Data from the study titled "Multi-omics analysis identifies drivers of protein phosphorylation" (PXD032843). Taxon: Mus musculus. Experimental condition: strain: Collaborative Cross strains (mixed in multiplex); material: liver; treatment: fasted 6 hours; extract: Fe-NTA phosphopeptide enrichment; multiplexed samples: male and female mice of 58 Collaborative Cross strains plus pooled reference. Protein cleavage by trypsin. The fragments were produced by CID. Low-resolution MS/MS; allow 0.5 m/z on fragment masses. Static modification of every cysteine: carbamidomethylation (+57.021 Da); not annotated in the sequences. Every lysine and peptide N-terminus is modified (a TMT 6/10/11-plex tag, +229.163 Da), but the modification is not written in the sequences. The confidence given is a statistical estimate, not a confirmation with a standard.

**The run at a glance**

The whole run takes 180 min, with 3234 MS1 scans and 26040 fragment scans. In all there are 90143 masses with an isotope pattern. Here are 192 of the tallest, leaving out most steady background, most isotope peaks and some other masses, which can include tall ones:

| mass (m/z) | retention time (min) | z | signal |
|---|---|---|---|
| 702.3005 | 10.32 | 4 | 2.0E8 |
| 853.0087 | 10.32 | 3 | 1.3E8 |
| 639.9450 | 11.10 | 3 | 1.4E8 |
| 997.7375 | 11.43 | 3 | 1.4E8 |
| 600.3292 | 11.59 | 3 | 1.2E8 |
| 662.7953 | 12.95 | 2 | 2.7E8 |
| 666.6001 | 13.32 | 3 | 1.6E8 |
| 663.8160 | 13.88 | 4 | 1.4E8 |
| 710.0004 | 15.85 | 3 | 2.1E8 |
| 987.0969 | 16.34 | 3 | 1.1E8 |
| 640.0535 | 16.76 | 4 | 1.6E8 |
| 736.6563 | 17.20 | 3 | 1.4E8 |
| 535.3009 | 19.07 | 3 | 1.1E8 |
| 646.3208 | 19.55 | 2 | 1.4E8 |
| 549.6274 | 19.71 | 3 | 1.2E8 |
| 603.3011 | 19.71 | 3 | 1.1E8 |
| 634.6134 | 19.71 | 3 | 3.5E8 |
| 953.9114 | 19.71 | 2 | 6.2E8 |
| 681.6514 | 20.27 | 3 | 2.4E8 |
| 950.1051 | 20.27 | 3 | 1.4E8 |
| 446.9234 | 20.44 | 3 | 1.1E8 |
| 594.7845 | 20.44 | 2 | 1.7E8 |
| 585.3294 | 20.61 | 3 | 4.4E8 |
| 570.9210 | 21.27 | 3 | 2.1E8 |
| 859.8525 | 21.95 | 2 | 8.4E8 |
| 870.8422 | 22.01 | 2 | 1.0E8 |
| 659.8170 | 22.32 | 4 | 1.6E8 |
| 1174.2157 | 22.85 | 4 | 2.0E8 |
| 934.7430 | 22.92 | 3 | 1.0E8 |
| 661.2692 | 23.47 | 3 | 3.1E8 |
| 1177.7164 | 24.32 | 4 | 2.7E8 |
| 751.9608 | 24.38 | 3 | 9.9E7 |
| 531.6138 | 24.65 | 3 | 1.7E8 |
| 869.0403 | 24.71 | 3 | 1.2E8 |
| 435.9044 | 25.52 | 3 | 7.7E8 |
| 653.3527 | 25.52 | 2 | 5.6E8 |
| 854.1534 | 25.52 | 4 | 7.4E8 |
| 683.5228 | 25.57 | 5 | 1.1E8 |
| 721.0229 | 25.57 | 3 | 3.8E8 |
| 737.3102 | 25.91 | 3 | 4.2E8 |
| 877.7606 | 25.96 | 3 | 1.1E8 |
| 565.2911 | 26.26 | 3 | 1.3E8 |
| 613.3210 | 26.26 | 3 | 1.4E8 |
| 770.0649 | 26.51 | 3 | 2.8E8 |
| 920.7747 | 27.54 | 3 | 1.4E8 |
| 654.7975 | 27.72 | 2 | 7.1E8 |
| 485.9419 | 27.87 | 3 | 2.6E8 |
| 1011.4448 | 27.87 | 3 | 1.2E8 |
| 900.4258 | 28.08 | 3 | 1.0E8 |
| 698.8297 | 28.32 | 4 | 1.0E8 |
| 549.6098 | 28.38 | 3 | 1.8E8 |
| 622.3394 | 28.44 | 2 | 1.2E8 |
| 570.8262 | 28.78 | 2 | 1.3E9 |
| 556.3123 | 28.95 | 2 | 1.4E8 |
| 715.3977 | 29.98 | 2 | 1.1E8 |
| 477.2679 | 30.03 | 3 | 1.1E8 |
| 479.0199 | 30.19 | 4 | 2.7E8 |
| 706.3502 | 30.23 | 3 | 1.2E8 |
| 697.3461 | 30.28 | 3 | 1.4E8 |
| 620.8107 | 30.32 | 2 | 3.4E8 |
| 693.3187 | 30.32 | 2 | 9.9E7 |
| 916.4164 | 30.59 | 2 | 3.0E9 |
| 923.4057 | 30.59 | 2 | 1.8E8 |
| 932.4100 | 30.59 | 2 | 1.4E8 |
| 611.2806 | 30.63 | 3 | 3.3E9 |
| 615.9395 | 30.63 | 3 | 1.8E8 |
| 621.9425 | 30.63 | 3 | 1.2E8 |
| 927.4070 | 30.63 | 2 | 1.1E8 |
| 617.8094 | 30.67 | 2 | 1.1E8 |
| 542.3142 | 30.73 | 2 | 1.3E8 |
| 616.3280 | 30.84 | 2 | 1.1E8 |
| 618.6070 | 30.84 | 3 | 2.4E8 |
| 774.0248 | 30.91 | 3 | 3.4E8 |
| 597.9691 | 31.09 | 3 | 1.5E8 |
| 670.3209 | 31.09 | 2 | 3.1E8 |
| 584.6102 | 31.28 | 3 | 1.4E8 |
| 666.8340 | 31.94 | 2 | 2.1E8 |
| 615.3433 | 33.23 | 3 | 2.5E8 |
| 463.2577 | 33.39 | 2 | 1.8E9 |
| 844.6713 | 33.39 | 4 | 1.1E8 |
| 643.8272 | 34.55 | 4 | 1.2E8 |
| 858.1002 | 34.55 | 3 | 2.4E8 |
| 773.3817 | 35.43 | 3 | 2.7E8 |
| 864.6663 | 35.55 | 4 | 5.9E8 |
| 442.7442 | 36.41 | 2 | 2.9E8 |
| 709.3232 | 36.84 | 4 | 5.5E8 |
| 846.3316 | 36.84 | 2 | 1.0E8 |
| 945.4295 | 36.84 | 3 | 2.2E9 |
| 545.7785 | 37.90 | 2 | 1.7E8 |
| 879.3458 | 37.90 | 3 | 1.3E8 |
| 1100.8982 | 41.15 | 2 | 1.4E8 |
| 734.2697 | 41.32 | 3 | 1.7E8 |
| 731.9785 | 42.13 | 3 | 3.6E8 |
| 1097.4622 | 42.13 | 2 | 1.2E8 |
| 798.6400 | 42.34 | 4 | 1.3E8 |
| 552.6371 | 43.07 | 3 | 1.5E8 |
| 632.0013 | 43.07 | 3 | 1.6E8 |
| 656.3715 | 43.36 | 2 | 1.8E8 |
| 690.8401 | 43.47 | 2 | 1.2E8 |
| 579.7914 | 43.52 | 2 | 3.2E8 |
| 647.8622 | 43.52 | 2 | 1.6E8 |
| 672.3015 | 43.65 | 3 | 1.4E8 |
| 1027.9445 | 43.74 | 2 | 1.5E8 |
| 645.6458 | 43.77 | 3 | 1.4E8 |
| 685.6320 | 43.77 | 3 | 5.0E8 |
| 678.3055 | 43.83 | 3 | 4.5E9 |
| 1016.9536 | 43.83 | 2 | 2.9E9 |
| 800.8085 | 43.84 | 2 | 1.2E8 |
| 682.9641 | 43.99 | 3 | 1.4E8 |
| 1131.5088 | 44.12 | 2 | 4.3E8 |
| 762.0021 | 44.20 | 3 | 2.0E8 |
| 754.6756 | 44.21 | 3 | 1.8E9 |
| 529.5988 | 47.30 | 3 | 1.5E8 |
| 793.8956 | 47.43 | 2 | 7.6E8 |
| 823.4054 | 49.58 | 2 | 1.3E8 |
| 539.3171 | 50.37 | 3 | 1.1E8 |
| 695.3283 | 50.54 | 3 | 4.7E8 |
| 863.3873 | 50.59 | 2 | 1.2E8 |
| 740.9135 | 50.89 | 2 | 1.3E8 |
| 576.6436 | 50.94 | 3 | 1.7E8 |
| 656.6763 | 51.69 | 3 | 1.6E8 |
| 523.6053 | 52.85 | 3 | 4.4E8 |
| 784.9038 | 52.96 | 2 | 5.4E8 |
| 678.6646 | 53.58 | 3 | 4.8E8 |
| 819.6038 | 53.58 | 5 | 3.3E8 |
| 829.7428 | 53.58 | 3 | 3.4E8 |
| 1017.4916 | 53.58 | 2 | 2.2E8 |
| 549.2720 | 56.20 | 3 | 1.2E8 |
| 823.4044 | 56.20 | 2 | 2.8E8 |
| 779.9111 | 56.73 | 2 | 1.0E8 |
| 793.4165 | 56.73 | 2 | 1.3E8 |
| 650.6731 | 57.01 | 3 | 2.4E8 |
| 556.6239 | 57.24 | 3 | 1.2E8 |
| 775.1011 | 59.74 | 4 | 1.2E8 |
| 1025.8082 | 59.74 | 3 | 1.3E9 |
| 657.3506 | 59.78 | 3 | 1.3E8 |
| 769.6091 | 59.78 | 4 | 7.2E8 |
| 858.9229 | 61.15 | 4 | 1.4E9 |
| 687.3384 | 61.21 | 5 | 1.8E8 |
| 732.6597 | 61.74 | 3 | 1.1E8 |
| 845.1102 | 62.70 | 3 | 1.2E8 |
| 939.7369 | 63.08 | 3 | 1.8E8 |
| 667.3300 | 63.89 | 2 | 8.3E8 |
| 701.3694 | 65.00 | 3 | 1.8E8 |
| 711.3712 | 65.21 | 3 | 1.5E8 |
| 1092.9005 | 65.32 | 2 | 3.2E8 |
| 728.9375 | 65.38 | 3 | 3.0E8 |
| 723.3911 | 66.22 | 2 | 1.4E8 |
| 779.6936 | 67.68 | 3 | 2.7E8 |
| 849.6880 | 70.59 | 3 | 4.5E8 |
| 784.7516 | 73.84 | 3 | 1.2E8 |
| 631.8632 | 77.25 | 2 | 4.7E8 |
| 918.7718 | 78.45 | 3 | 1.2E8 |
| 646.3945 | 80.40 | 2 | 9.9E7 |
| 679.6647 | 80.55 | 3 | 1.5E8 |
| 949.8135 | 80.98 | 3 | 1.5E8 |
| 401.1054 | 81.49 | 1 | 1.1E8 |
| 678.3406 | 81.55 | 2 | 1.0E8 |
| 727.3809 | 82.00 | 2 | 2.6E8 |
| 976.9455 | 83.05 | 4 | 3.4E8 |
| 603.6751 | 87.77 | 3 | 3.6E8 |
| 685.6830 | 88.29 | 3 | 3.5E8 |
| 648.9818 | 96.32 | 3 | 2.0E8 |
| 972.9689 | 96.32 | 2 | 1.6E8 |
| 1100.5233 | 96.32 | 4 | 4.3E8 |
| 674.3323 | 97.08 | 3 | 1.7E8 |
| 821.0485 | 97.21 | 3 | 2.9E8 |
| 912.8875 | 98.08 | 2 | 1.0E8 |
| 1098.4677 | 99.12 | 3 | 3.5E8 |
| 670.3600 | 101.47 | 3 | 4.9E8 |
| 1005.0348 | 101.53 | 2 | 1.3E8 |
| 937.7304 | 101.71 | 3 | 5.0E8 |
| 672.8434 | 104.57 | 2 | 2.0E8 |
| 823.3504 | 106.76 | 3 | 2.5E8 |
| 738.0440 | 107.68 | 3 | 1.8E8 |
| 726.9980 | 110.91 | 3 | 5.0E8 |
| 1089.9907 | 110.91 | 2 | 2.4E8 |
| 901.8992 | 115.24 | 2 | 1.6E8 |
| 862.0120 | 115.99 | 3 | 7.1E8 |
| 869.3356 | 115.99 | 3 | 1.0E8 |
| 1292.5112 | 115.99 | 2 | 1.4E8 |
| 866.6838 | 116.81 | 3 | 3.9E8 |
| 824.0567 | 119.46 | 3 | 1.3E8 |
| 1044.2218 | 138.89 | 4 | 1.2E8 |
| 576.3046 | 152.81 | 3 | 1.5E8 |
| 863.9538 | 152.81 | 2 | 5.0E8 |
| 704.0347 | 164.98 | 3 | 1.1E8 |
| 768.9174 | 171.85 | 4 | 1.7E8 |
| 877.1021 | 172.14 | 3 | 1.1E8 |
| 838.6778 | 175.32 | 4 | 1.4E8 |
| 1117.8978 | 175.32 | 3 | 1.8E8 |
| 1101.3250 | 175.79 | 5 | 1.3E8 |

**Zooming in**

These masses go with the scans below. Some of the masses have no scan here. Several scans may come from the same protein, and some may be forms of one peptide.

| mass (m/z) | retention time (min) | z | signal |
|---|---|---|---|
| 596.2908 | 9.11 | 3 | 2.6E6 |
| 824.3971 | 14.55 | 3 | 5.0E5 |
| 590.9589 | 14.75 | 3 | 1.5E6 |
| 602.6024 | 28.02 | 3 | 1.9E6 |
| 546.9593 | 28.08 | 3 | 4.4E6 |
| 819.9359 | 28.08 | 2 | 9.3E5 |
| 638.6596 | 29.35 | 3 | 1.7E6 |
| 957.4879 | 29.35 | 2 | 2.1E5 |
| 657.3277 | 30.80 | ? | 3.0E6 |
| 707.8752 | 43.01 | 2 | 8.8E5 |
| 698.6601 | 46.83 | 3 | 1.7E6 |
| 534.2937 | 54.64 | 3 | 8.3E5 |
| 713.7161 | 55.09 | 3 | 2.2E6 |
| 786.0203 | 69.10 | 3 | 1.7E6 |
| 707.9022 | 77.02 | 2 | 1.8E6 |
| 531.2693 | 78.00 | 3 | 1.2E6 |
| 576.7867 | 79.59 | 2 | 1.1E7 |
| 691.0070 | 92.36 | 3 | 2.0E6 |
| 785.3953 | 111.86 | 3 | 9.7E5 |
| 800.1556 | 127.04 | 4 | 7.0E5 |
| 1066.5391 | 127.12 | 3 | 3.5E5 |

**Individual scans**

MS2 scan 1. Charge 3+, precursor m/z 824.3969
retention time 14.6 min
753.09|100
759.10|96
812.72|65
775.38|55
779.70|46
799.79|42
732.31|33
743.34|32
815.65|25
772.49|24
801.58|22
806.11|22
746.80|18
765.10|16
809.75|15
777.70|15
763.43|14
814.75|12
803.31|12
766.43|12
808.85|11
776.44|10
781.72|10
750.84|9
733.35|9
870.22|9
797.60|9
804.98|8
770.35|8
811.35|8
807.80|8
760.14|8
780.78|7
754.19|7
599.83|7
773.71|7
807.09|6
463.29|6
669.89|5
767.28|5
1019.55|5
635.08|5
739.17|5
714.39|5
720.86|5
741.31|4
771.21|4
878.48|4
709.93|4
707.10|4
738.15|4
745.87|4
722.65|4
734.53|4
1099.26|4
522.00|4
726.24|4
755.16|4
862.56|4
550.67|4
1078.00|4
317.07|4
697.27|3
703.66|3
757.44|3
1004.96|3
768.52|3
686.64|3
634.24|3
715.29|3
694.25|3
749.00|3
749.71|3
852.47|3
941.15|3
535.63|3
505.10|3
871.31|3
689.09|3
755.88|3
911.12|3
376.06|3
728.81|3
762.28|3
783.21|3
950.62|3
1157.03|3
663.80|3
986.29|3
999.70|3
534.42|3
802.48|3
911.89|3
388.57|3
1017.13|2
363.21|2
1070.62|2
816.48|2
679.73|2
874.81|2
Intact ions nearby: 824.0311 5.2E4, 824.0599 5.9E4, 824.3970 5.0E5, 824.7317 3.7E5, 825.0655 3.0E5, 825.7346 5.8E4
Top hit: SPHRS(+79.97)PVQS(+79.97)AESSPTASK
P(correct): 45%
Lower-ranked matches: SPHRS(+79.97)PVQSAESS(+79.97)PTASK (confidence 35%); SPHRS(+79.97)PVQSAES(+79.97)SPTASK (confidence 10%)
The fragments leave the site open.
Source protein: Testis-expressed protein 2 (Tex2, Q6ZPJ0)
Peak assignments (top candidate): y(2) at 463.29, y(3) at 534.42, b(10)-H3PO4++ at 669.89, y(5) at 732.31, y(5) isotope at 733.35, y(12)++ at 750.84, y(13)++ at 799.79, y(6)-H2O at 801.58, b(14)-H3PO4++ or b(13)++ at 870.22, b(17)-H3PO4++ at 999.70, b(7) at 1070.62

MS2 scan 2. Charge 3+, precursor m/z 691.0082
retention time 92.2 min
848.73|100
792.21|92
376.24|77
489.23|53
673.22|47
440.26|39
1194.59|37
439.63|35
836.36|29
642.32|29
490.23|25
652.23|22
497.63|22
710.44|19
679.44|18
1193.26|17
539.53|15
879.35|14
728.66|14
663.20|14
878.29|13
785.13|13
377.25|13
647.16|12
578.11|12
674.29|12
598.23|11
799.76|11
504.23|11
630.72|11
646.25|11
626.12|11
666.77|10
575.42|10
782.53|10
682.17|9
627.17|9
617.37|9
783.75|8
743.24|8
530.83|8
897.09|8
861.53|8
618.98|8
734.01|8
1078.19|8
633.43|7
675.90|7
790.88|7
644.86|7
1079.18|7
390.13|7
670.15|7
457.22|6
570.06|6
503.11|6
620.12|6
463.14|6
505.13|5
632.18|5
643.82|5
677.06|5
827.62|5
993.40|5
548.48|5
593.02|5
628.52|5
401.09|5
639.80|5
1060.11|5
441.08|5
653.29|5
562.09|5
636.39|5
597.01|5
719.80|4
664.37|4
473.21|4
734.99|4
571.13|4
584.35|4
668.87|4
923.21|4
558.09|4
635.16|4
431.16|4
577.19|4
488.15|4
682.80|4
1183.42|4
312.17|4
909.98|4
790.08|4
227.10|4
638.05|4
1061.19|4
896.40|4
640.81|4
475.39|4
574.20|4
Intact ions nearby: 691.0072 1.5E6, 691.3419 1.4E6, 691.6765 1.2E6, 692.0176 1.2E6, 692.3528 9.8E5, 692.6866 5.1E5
Top hit: SVSSSS(+79.97)SFDPEYIK
P(correct): 30%
Lower-ranked matches: SVSS(+79.97)SSSFDPEYIK (confidence 25%); SVSSS(+79.97)SSFDPEYIK (confidence 20%); SVSSSSS(+79.97)FDPEYIK (confidence 10%)
The fragments leave the site open.
Source protein: Rho GTPase-activating protein 29 (Arhgap29, Q8CGF1)
Peak assignments (top candidate): y(1) at 376.24, y(1) isotope at 377.25, y(5)++ at 439.63, y(2) at 489.23, b(3) at 503.11, b(8)-H2O++ at 530.83, b(8)++ at 539.53, y(3) at 652.23, y(3) isotope at 653.29, b(11)++ at 710.44, y(11)++ at 785.13, b(12)++ at 792.21, b(13)-H3PO4++ at 799.76, b(13)++ at 848.73, y(5) at 878.29, y(6) at 993.40, b(8) at 1078.19, b(9) at 1193.26

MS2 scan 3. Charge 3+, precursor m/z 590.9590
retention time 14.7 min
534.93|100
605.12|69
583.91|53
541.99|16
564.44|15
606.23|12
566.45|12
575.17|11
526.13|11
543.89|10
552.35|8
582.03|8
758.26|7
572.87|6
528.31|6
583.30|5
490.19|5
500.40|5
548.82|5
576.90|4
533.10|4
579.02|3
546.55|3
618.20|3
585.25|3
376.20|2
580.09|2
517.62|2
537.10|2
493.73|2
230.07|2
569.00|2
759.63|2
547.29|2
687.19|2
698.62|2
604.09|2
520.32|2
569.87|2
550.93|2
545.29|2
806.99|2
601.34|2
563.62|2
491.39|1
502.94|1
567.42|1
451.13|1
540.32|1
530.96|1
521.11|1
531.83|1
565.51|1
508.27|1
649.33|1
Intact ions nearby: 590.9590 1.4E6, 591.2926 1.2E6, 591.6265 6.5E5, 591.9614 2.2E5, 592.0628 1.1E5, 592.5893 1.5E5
Top hit: MEDPQRS(+79.97)QNK
P(correct): 95%
Source protein: Ephexin-1 (Ngef, Q8CHT1)
Peak assignments: y(1) at 376.20, b(6)++ at 493.73, y(6)-H2O++ at 526.13, b(7)-H3PO4++ at 528.31, y(7)-H3PO4++ or y(6)++ at 534.93, y(7)-NH3++ or y(7)-H2O++ at 575.17, y(7)++ at 583.91, b(3) at 605.12, b(3) isotope at 606.23, y(3) at 618.20, y(4)-H3PO4 at 687.19

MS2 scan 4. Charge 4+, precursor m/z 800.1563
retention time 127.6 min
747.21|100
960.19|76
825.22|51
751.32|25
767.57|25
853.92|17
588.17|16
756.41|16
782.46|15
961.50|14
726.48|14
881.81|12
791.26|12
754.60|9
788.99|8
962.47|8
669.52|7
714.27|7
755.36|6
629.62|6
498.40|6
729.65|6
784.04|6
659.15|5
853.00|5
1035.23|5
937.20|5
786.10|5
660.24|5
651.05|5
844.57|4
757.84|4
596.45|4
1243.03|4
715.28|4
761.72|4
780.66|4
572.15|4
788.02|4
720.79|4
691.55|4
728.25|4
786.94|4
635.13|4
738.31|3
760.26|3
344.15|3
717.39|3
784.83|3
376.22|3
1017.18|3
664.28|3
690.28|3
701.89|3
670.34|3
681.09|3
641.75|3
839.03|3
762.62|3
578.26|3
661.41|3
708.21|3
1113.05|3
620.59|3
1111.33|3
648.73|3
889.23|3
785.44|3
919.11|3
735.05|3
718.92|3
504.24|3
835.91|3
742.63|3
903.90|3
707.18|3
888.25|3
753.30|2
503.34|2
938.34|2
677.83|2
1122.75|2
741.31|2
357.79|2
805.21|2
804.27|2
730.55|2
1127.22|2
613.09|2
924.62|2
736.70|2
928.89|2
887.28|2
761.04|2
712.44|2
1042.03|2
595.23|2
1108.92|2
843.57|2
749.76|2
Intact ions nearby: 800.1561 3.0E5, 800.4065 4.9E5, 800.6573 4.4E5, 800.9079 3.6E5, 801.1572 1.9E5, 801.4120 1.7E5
Top hit: DSAS(+79.97)PSTSSFCLGVPVATSSHVPIQK
P(correct): 55%
Lower-ranked matches: DSASPSTSS(+79.97)FCLGVPVATSSHVPIQK (confidence 20%); DSASPSTS(+79.97)SFCLGVPVATSSHVPIQK (confidence 5%); DSASPS(+79.97)TSSFCLGVPVATSSHVPIQK (confidence 5%)
The fragments leave the site open.
Source protein: Cullin-4B (Cul4b, A2A432)
Peak assignments (top candidate): y(1) at 376.22, y(2) at 504.24, b(4)-H3PO4 at 572.15, y(15)+++ at 588.17, y(4) at 714.27, b(12)-H3PO4++ at 726.48, y(12)++ at 747.21, b(13)-H3PO4++ at 754.60, b(6)-H3PO4 at 756.41, y(14)++ at 825.22, y(15)++ at 881.81, y(16)++ at 961.50

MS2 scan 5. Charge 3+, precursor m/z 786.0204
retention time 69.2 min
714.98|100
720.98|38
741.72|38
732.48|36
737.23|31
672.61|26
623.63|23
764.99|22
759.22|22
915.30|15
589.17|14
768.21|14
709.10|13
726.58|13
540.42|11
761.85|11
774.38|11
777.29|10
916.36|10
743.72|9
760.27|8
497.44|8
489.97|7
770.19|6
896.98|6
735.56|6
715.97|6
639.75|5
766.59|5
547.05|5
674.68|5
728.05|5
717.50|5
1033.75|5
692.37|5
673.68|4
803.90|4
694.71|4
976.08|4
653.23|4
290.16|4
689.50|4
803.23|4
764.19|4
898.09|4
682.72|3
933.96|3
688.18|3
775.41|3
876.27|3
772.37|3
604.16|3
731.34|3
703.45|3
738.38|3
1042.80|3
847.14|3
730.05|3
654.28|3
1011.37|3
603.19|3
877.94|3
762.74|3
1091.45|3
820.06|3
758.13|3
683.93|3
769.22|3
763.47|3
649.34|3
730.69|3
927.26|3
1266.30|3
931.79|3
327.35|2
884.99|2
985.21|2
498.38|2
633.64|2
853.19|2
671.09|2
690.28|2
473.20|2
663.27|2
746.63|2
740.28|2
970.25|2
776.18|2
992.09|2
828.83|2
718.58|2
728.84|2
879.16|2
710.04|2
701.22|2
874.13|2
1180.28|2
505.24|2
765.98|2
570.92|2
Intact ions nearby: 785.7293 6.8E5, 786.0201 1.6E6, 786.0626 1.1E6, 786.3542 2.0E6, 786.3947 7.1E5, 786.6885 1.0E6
Top hit: QVNSTSS(+79.97)PS(+79.97)PEHLLAEDR
P(correct): 40%
Lower-ranked matches: QVNS(+79.97)TSSPS(+79.97)PEHLLAEDR (confidence 25%); QVNS(+79.97)TSS(+79.97)PSPEHLLAEDR (confidence 10%); QVNSTS(+79.97)SPS(+79.97)PEHLLAEDR (confidence 5%)
The fragments leave the site open.
Source protein: Uracil phosphoribosyltransferase homolog (Uprt, B1AVZ0), if the peptide is right
Peak assignments (top candidate): y(2) at 290.16, y(9)++ at 540.42, y(10)++ or y(11)-H3PO4++ at 623.63, y(11)++ at 672.61, b(11)-H2O++ or b(11)-NH3++ at 743.72, b(5) at 759.22, b(5) isotope at 760.27, b(7)-H3PO4 at 915.30, b(7)-H3PO4 isotope at 916.36, b(16)-H3PO4++ at 985.21

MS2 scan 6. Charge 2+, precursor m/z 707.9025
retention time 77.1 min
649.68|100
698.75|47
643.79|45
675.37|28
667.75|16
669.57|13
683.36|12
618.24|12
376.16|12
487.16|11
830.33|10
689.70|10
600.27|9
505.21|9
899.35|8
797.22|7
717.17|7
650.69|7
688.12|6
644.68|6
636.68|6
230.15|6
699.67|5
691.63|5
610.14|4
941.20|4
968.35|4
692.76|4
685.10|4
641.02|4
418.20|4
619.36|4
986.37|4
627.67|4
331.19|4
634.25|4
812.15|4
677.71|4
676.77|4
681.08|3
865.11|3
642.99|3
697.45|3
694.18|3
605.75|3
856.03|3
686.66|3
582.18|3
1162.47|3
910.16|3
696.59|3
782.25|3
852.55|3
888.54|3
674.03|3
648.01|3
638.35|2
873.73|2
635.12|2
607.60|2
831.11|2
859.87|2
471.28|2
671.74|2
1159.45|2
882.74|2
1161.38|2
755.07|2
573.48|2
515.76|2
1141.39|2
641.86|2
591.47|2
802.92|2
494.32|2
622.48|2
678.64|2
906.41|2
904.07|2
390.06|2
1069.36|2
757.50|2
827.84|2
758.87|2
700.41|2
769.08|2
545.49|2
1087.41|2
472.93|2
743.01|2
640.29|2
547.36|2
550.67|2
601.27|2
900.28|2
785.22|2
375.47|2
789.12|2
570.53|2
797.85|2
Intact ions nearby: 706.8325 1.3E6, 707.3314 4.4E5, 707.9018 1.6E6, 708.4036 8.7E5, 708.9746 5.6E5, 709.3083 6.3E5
Top hit: TSS(+79.97)LVLEK
P(correct): 95%
Source protein: Testis-expressed protein 2 (Tex2, Q6ZPJ0)
Peak assignments: b(1) at 331.19, y(1) at 376.16, b(2) at 418.20, b(3)-H3PO4 at 487.16, y(2) at 505.21, y(3)-H2O or b(4)-H3PO4 at 600.27, y(3) at 618.24, y(3) isotope at 619.36, prec-H2O++ at 698.75, b(5) at 797.22, y(5) at 830.33, y(6)-H3PO4 at 899.35, y(6)-H3PO4 isotope at 900.28, y(7)-H3PO4 at 986.37

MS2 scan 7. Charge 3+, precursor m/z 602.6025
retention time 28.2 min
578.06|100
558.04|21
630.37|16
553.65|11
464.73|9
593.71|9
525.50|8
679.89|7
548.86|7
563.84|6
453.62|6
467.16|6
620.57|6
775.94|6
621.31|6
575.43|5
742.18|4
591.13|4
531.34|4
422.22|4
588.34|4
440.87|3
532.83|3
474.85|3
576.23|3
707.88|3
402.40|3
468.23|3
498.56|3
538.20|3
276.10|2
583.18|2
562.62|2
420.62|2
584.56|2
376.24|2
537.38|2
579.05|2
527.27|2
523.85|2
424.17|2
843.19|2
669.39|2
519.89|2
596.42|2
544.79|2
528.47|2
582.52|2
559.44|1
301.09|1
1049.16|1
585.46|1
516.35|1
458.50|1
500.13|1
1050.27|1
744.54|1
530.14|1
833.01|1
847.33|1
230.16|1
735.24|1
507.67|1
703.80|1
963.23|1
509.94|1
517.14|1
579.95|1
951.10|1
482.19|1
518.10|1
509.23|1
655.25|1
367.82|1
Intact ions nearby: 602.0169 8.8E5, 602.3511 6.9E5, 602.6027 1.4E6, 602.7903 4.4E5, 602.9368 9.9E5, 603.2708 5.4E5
Top hit: TAPSS(+79.97)PLTS(+79.97)PSDTR
P(correct): 60%
Lower-ranked matches: TAPS(+79.97)SPLTS(+79.97)PSDTR (confidence 20%)
The fragments leave the site open.
Source protein: Testis-expressed protein 2 (Tex2, Q6ZPJ0), if the peptide is right
Peak assignments (top candidate): y(2) at 276.10, b(2) at 402.40, y(7)++ at 422.22, b(8)++ at 532.83, y(5) at 575.43, y(6) at 742.18

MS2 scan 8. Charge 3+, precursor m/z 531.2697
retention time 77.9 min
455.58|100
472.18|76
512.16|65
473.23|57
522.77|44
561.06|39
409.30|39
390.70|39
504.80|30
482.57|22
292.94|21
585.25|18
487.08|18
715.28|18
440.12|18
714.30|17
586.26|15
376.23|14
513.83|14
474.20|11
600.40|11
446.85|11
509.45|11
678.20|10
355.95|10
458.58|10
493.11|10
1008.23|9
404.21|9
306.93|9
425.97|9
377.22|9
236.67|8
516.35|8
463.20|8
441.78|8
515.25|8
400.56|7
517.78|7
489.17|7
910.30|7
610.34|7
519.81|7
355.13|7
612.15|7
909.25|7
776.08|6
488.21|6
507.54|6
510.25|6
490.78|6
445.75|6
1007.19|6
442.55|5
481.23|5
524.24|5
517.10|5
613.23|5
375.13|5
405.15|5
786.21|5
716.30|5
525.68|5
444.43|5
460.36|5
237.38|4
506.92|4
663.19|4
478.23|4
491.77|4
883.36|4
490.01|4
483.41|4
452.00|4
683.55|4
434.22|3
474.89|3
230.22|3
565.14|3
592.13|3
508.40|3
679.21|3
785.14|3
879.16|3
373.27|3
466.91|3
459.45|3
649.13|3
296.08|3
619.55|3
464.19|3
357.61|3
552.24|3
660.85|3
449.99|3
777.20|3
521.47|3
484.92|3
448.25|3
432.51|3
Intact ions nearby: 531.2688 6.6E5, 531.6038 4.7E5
Top hit: SES(+79.97)PPAELPSLR
P(correct): 65%
Lower-ranked matches: S(+79.97)ESPPAELPSLR (confidence 30%)
The fragments leave the site open.
Source protein: E3 ubiquitin-protein ligase TRIP12 (Trip12, G5E870)
Peak assignments (top candidate): y(4)++ at 236.67, y(3) at 375.13, b(6)-H3PO4++ at 390.70, b(5)++ at 404.21, b(6)++ at 440.12, y(8)++ at 441.78, b(7)-H3PO4++ at 455.58, y(4) at 472.18, b(8)-H3PO4++ at 512.16, b(3)-H3PO4 at 515.25, b(8)++ at 561.06, y(5) at 585.25, b(9)-H2O++ at 600.40, b(4)-H3PO4 at 612.15, y(6) at 714.30

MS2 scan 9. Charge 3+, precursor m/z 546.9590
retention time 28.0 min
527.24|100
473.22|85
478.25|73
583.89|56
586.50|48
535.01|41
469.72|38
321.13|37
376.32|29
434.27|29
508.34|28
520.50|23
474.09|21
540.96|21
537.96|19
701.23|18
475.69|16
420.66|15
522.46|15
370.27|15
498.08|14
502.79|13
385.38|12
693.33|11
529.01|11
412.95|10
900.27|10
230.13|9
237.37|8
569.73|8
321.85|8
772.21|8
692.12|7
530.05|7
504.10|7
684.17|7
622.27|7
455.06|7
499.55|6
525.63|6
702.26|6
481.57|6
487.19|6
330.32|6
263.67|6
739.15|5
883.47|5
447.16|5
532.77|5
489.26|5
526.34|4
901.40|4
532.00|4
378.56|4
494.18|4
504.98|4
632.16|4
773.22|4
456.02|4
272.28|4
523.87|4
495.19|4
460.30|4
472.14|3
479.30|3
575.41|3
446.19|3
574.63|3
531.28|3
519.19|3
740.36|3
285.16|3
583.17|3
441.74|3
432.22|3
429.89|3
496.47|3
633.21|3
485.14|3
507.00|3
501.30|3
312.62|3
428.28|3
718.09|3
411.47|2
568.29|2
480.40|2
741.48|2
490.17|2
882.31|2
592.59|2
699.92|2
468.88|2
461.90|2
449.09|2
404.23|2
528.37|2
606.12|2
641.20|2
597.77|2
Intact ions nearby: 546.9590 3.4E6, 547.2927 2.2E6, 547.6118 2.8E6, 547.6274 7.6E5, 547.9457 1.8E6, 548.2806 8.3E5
Top hit: RAS(+79.97)DQADLPK
P(correct): 99%
Source protein: Ephexin-1 (Ngef, Q8CHT1)
Peak assignments: y(2)++ at 237.37, b(4)-H3PO4++ at 321.13, b(4)++ at 370.27, y(1) at 376.32, b(5)-H3PO4++ at 385.38, b(6)-H3PO4++ at 420.66, b(5)++ at 434.27, b(6)++ at 469.72, y(2) at 473.22, y(2) isotope at 474.09, b(7)-H3PO4++ at 478.25, y(7)++ at 508.34, b(3)-H3PO4 at 526.34, b(7)++ at 527.24, b(8)-H3PO4++ at 535.01, prec-H2O+++ at 540.96, b(8)++ at 583.89, y(3) at 586.50, y(4) at 701.23, y(4) isotope at 702.26

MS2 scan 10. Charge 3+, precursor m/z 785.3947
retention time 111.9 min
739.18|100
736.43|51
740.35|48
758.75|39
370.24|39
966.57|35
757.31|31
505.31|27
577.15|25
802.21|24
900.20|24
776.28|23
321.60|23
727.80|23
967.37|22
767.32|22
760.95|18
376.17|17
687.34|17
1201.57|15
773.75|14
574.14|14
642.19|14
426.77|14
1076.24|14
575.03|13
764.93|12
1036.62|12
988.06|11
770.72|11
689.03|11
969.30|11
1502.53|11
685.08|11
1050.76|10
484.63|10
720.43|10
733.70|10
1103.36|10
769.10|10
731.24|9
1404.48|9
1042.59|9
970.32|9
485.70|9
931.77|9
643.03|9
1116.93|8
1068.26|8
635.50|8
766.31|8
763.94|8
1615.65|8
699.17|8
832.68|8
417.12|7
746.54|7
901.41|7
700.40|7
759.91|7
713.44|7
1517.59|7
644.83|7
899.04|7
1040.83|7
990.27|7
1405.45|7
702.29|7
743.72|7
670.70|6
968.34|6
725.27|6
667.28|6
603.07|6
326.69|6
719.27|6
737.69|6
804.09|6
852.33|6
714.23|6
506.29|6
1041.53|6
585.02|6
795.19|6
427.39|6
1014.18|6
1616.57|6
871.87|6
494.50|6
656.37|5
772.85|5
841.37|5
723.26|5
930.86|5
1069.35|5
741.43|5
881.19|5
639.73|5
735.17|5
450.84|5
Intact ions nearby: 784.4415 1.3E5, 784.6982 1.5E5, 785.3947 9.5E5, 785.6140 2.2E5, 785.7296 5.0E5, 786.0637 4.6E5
Top hit: S(+79.97)FENISVDSVDLPHEK
P(correct): 99%
Source protein: Rho GTPase-activating protein 29 (Arhgap29, Q8CGF1)
Peak assignments: y(3)++ at 321.60, y(4)++ at 370.24, y(1) at 376.17, y(5)++ at 426.77, y(2) at 505.31, y(2) isotope at 506.29, y(8)++ at 577.15, y(3) at 642.19, b(9)++ at 644.83, y(11)++ at 727.80, y(4) at 739.18, y(4) isotope at 740.35, b(4)-H2O at 769.10, b(5)-H3PO4 at 802.21, y(13)++ at 841.37, y(5) at 852.33, b(5) at 900.20, b(6)-H2O at 969.30, b(7)-H2O at 1068.26, b(8)-H3PO4 at 1103.36, b(8) at 1201.57, b(11)-H3PO4 at 1404.48, b(11)-H3PO4 isotope at 1405.45, b(11) at 1502.53, b(12)-H3PO4 at 1517.59, b(12) at 1615.65, b(12) isotope at 1616.57

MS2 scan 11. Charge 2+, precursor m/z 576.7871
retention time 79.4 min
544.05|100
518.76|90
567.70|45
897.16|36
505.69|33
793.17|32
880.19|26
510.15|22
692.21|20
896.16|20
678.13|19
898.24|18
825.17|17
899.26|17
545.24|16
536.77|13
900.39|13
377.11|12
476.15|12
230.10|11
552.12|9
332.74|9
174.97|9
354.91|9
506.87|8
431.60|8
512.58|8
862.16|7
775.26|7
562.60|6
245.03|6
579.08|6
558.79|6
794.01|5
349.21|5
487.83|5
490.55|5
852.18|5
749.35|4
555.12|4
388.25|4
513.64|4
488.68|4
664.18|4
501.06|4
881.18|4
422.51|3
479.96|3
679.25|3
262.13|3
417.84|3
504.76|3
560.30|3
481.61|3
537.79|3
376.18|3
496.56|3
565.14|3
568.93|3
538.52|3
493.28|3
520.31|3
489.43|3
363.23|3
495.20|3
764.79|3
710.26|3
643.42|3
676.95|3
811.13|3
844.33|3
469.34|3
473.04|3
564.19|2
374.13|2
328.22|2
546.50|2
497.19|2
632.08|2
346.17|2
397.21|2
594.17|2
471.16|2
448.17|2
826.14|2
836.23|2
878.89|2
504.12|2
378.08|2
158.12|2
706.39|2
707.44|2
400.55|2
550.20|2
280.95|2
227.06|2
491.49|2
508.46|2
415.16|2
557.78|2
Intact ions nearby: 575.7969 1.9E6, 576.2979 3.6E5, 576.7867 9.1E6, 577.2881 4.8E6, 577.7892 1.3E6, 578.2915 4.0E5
Top hit: FVS(+79.97)FTSR
P(correct): 85%
Source protein: Ephexin-1 (Ngef, Q8CHT1)
Peak assignments: y(1) at 174.97, y(2)-NH3 at 245.03, y(2) at 262.13, a(1) at 349.21, y(3) at 363.23, b(1) at 377.11, b(1) isotope at 378.08, a(2) at 448.17, b(2) at 476.15, y(4) at 510.15, prec-H2O++ at 567.70, y(5)-H3PO4 at 579.08, y(6)-H3PO4 at 678.13, y(6)-H3PO4 isotope at 679.25, b(4)-H3PO4 at 692.21, b(5)-H3PO4 at 793.17, b(5)-H3PO4 isotope at 794.01, b(6)-H3PO4 at 880.19, b(6)-H3PO4 isotope at 881.18

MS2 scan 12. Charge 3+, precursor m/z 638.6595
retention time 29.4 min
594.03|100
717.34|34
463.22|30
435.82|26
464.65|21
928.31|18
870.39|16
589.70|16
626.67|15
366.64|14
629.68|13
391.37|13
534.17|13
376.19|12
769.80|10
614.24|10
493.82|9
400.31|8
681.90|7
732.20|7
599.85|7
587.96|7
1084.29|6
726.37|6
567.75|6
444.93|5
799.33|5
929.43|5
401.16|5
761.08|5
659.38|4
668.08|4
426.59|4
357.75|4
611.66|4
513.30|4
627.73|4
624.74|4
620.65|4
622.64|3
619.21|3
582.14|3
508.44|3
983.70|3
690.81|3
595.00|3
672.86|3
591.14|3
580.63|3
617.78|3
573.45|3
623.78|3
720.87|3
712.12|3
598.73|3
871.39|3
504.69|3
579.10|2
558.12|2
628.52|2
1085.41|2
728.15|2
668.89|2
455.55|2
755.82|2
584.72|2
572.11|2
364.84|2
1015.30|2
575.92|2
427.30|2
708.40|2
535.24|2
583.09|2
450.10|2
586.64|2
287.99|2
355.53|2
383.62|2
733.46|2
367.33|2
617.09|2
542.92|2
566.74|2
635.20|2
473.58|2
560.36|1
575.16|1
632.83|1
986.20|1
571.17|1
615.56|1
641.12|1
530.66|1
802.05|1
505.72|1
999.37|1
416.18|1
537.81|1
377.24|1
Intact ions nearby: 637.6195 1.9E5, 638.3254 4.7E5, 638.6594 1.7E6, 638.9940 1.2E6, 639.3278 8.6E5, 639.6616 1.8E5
Top hit: SPVQSAESS(+79.97)PTASK
P(correct): 98%
Source protein: Testis-expressed protein 2 (Tex2, Q6ZPJ0)
Peak assignments: y(5)++ at 366.64, y(1) at 376.19, y(1) isotope at 377.24, y(2) at 463.22, b(7)++ at 464.65, y(7)++ at 493.82, b(3) at 513.30, y(3) at 534.17, y(3) isotope at 535.24, y(8)++ at 558.12, y(9)++ at 594.03, b(12)-H2O++ at 717.34, b(5) at 728.15, y(5) at 732.20, b(13)++ at 769.80, b(7) at 928.31, b(7) isotope at 929.43, b(8) at 1015.30

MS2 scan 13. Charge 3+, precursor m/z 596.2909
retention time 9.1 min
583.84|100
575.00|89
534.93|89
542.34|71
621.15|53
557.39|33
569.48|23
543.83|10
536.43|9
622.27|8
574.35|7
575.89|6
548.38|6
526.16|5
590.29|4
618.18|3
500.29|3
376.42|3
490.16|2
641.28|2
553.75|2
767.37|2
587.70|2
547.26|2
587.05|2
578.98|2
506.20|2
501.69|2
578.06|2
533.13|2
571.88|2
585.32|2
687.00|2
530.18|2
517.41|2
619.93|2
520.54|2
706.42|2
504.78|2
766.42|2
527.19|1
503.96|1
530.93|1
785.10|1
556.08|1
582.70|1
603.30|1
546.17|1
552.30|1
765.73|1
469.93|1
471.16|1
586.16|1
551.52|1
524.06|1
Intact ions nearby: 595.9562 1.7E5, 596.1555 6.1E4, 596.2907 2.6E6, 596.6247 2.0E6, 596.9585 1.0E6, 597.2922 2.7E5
Relative to scan 3, the neutral mass is about 16.00 Da heavier. The peaks in common include scan 3's y(3) and y(7)++. Shifted by that mass, divided by the ion's charge: that scan's b(3) to 621.15, b(6)++ to 501.69.
Top hit: M(+15.99)EDPQRS(+79.97)QNK
P(correct): 99%
Source protein: Ephexin-1 (Ngef, Q8CHT1)
Peak assignments: y(2) at 490.16, b(6)++ at 501.69, b(2) at 506.20, y(7)-H3PO4++ or y(6)++ at 534.93, b(7)-H3PO4++ at 536.43, y(7)++ at 583.84, y(3) at 618.18, b(3) at 621.15, b(3) isotope at 622.27, y(8)++ at 641.28

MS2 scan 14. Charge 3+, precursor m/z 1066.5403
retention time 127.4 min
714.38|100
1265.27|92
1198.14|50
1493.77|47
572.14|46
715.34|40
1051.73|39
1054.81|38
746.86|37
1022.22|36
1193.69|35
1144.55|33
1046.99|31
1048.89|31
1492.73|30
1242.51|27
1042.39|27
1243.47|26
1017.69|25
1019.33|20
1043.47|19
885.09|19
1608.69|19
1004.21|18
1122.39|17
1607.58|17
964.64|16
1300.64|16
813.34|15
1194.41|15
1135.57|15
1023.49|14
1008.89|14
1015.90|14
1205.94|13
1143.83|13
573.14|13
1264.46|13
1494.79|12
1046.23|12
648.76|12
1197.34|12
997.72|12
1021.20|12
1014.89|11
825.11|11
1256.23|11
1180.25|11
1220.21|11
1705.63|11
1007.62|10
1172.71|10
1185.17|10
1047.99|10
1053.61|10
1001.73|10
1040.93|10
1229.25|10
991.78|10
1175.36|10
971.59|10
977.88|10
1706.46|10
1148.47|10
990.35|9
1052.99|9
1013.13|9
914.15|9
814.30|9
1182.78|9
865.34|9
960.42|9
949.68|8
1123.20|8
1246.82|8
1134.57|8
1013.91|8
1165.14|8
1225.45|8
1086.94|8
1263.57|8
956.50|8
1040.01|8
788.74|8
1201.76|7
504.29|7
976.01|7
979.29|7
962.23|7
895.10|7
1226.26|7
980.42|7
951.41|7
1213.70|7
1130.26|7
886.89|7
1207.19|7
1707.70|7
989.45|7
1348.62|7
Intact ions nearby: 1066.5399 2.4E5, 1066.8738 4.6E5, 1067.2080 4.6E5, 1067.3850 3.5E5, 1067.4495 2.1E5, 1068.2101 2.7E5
Top hit: DSAS(+79.97)PSTSSFCLGVPVATSSHVPIQK
P(correct): 55%
Lower-ranked matches: DSASPS(+79.97)TSSFCLGVPVATSSHVPIQK (confidence 20%); DS(+79.97)ASPSTSSFCLGVPVATSSHVPIQK (confidence 10%)
The fragments leave the site open.
Source protein: Cullin-4B (Cul4b, A2A432)
Peak assignments (top candidate): y(2) at 504.29, b(4)-H3PO4 at 572.14, b(4)-H3PO4 isotope at 573.14, y(10)++ at 648.76, y(4) at 714.38, y(4) isotope at 715.34, y(12)++ at 746.86, y(5) at 813.34, y(5) isotope at 814.30, y(14)++ at 825.11, b(16)++ at 951.41, b(8) at 1042.39, b(8) isotope at 1043.47, y(19)++ at 1122.39, y(20)++ at 1172.71, y(21)-H2O++ at 1207.19, y(9) at 1225.45, y(9) isotope at 1226.26, b(22)++ or b(23)-H3PO4++ at 1242.51, y(22)++ at 1264.46, y(23)++ at 1348.62, y(12) at 1492.73, b(14) at 1705.63, b(14) isotope at 1706.46

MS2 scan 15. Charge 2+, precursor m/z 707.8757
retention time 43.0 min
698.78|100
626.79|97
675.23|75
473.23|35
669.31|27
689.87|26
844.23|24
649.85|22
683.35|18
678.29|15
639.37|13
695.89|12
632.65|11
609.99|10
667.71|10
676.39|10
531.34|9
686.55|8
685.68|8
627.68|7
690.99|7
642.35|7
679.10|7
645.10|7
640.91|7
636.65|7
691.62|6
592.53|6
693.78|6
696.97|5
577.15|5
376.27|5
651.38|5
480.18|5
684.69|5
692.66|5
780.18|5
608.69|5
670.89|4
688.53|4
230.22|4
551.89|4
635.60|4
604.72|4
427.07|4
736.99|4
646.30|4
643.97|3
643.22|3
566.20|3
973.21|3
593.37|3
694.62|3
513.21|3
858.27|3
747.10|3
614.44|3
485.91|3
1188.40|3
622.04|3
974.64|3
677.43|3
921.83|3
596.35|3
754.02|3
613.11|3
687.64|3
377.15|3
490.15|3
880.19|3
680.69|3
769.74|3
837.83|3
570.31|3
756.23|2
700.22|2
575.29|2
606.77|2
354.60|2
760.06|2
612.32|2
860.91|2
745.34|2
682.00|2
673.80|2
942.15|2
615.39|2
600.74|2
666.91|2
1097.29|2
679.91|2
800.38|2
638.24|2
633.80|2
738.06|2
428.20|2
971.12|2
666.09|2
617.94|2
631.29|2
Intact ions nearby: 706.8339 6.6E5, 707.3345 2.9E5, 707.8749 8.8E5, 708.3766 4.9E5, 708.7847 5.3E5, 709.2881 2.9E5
Top hit: M(+15.99)ISTPS(+79.97)PK
P(correct): 50%
Source protein: Nuclear cap-binding protein subunit 3 (Ncbp3, Q8BZR9), if the peptide is right
Peak assignments: y(1) at 376.27, y(2) at 473.23, b(2) at 490.15, y(4)-H3PO4 at 639.37, b(4) at 678.29, b(4) isotope at 679.10, prec-H2O++ at 698.78, b(6)-H3PO4 at 844.23

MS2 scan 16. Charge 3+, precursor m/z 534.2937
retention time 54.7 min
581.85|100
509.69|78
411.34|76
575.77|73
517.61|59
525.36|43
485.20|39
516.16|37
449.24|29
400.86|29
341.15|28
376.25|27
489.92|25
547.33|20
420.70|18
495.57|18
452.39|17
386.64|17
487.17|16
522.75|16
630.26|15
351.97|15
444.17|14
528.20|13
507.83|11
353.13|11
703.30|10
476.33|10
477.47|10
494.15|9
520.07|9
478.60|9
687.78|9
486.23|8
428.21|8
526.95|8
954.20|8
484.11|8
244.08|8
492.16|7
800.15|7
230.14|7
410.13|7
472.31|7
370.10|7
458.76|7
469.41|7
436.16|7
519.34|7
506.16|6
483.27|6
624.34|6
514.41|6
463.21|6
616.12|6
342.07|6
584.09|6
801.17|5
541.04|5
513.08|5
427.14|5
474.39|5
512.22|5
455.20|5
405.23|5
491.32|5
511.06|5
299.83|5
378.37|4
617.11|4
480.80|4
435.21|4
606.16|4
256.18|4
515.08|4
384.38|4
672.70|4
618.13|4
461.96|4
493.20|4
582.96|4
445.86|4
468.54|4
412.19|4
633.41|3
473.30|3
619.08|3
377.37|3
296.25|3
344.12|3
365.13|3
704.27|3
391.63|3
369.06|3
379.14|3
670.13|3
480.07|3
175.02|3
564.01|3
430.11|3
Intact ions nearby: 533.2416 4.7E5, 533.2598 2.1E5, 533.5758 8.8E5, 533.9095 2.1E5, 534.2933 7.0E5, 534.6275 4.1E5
Top hit: no confident match

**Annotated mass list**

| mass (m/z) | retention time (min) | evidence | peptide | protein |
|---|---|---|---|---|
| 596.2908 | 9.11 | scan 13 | M(+15.99)EDPQRS(+79.97)QNK | Ngef |
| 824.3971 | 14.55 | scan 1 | SPHRS(+79.97)PVQS(+79.97)AESSPTASK (site uncertain) | Tex2 |
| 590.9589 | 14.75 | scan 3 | MEDPQRS(+79.97)QNK | Ngef |
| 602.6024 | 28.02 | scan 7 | TAPSS(+79.97)PLTS(+79.97)PSDTR (uncertain) | Tex2, if the peptide is right |
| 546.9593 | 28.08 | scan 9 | RAS(+79.97)DQADLPK | Ngef |
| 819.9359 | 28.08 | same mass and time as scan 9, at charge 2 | RAS(+79.97)DQADLPK | Ngef |
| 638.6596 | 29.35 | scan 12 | SPVQSAESS(+79.97)PTASK | Tex2 |
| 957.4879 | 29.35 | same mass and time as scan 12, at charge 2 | SPVQSAESS(+79.97)PTASK | Tex2 |
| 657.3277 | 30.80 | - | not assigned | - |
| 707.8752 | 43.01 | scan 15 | M(+15.99)ISTPS(+79.97)PK (only a guess) | Ncbp3, if the peptide is right |
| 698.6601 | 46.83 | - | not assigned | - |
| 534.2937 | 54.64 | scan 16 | not assigned | - |
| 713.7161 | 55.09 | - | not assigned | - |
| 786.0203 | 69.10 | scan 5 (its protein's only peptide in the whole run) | QVNSTSS(+79.97)PS(+79.97)PEHLLAEDR (only a guess) | Uprt, if the peptide is right (rests on one peptide) |
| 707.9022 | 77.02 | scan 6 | TSS(+79.97)LVLEK | Tex2 |
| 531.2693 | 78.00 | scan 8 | SES(+79.97)PPAELPSLR (site uncertain) | Trip12 |
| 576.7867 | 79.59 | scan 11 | FVS(+79.97)FTSR | Ngef |
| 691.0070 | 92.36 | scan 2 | SVSSSS(+79.97)SFDPEYIK (site uncertain) | Arhgap29 |
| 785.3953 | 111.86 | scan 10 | S(+79.97)FENISVDSVDLPHEK | Arhgap29 |
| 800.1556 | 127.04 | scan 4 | DSAS(+79.97)PSTSSFCLGVPVATSSHVPIQK (site uncertain) | Cul4b |
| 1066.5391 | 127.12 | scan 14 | DSAS(+79.97)PSTSSFCLGVPVATSSHVPIQK (site uncertain) | Cul4b |

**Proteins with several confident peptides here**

- Scans 1, 6 and 12: 3 peptides of Testis-expressed protein 2 (Tex2, Q6ZPJ0). These scans cover residues 395-402 and 791-808 of its 1128 residues. Scan 7 may belong here too.
- Scans 2 and 10: 2 peptides of Rho GTPase-activating protein 29 (Arhgap29, Q8CGF1). These scans cover residues 33-46 and 171-186 of its 1266 residues.
- Scans 3, 9, 11 and 13: 3 peptides of Ephexin-1 (Ngef, Q8CHT1). These scans cover residues 82-91, 604-610 and 690-699 of its 710 residues.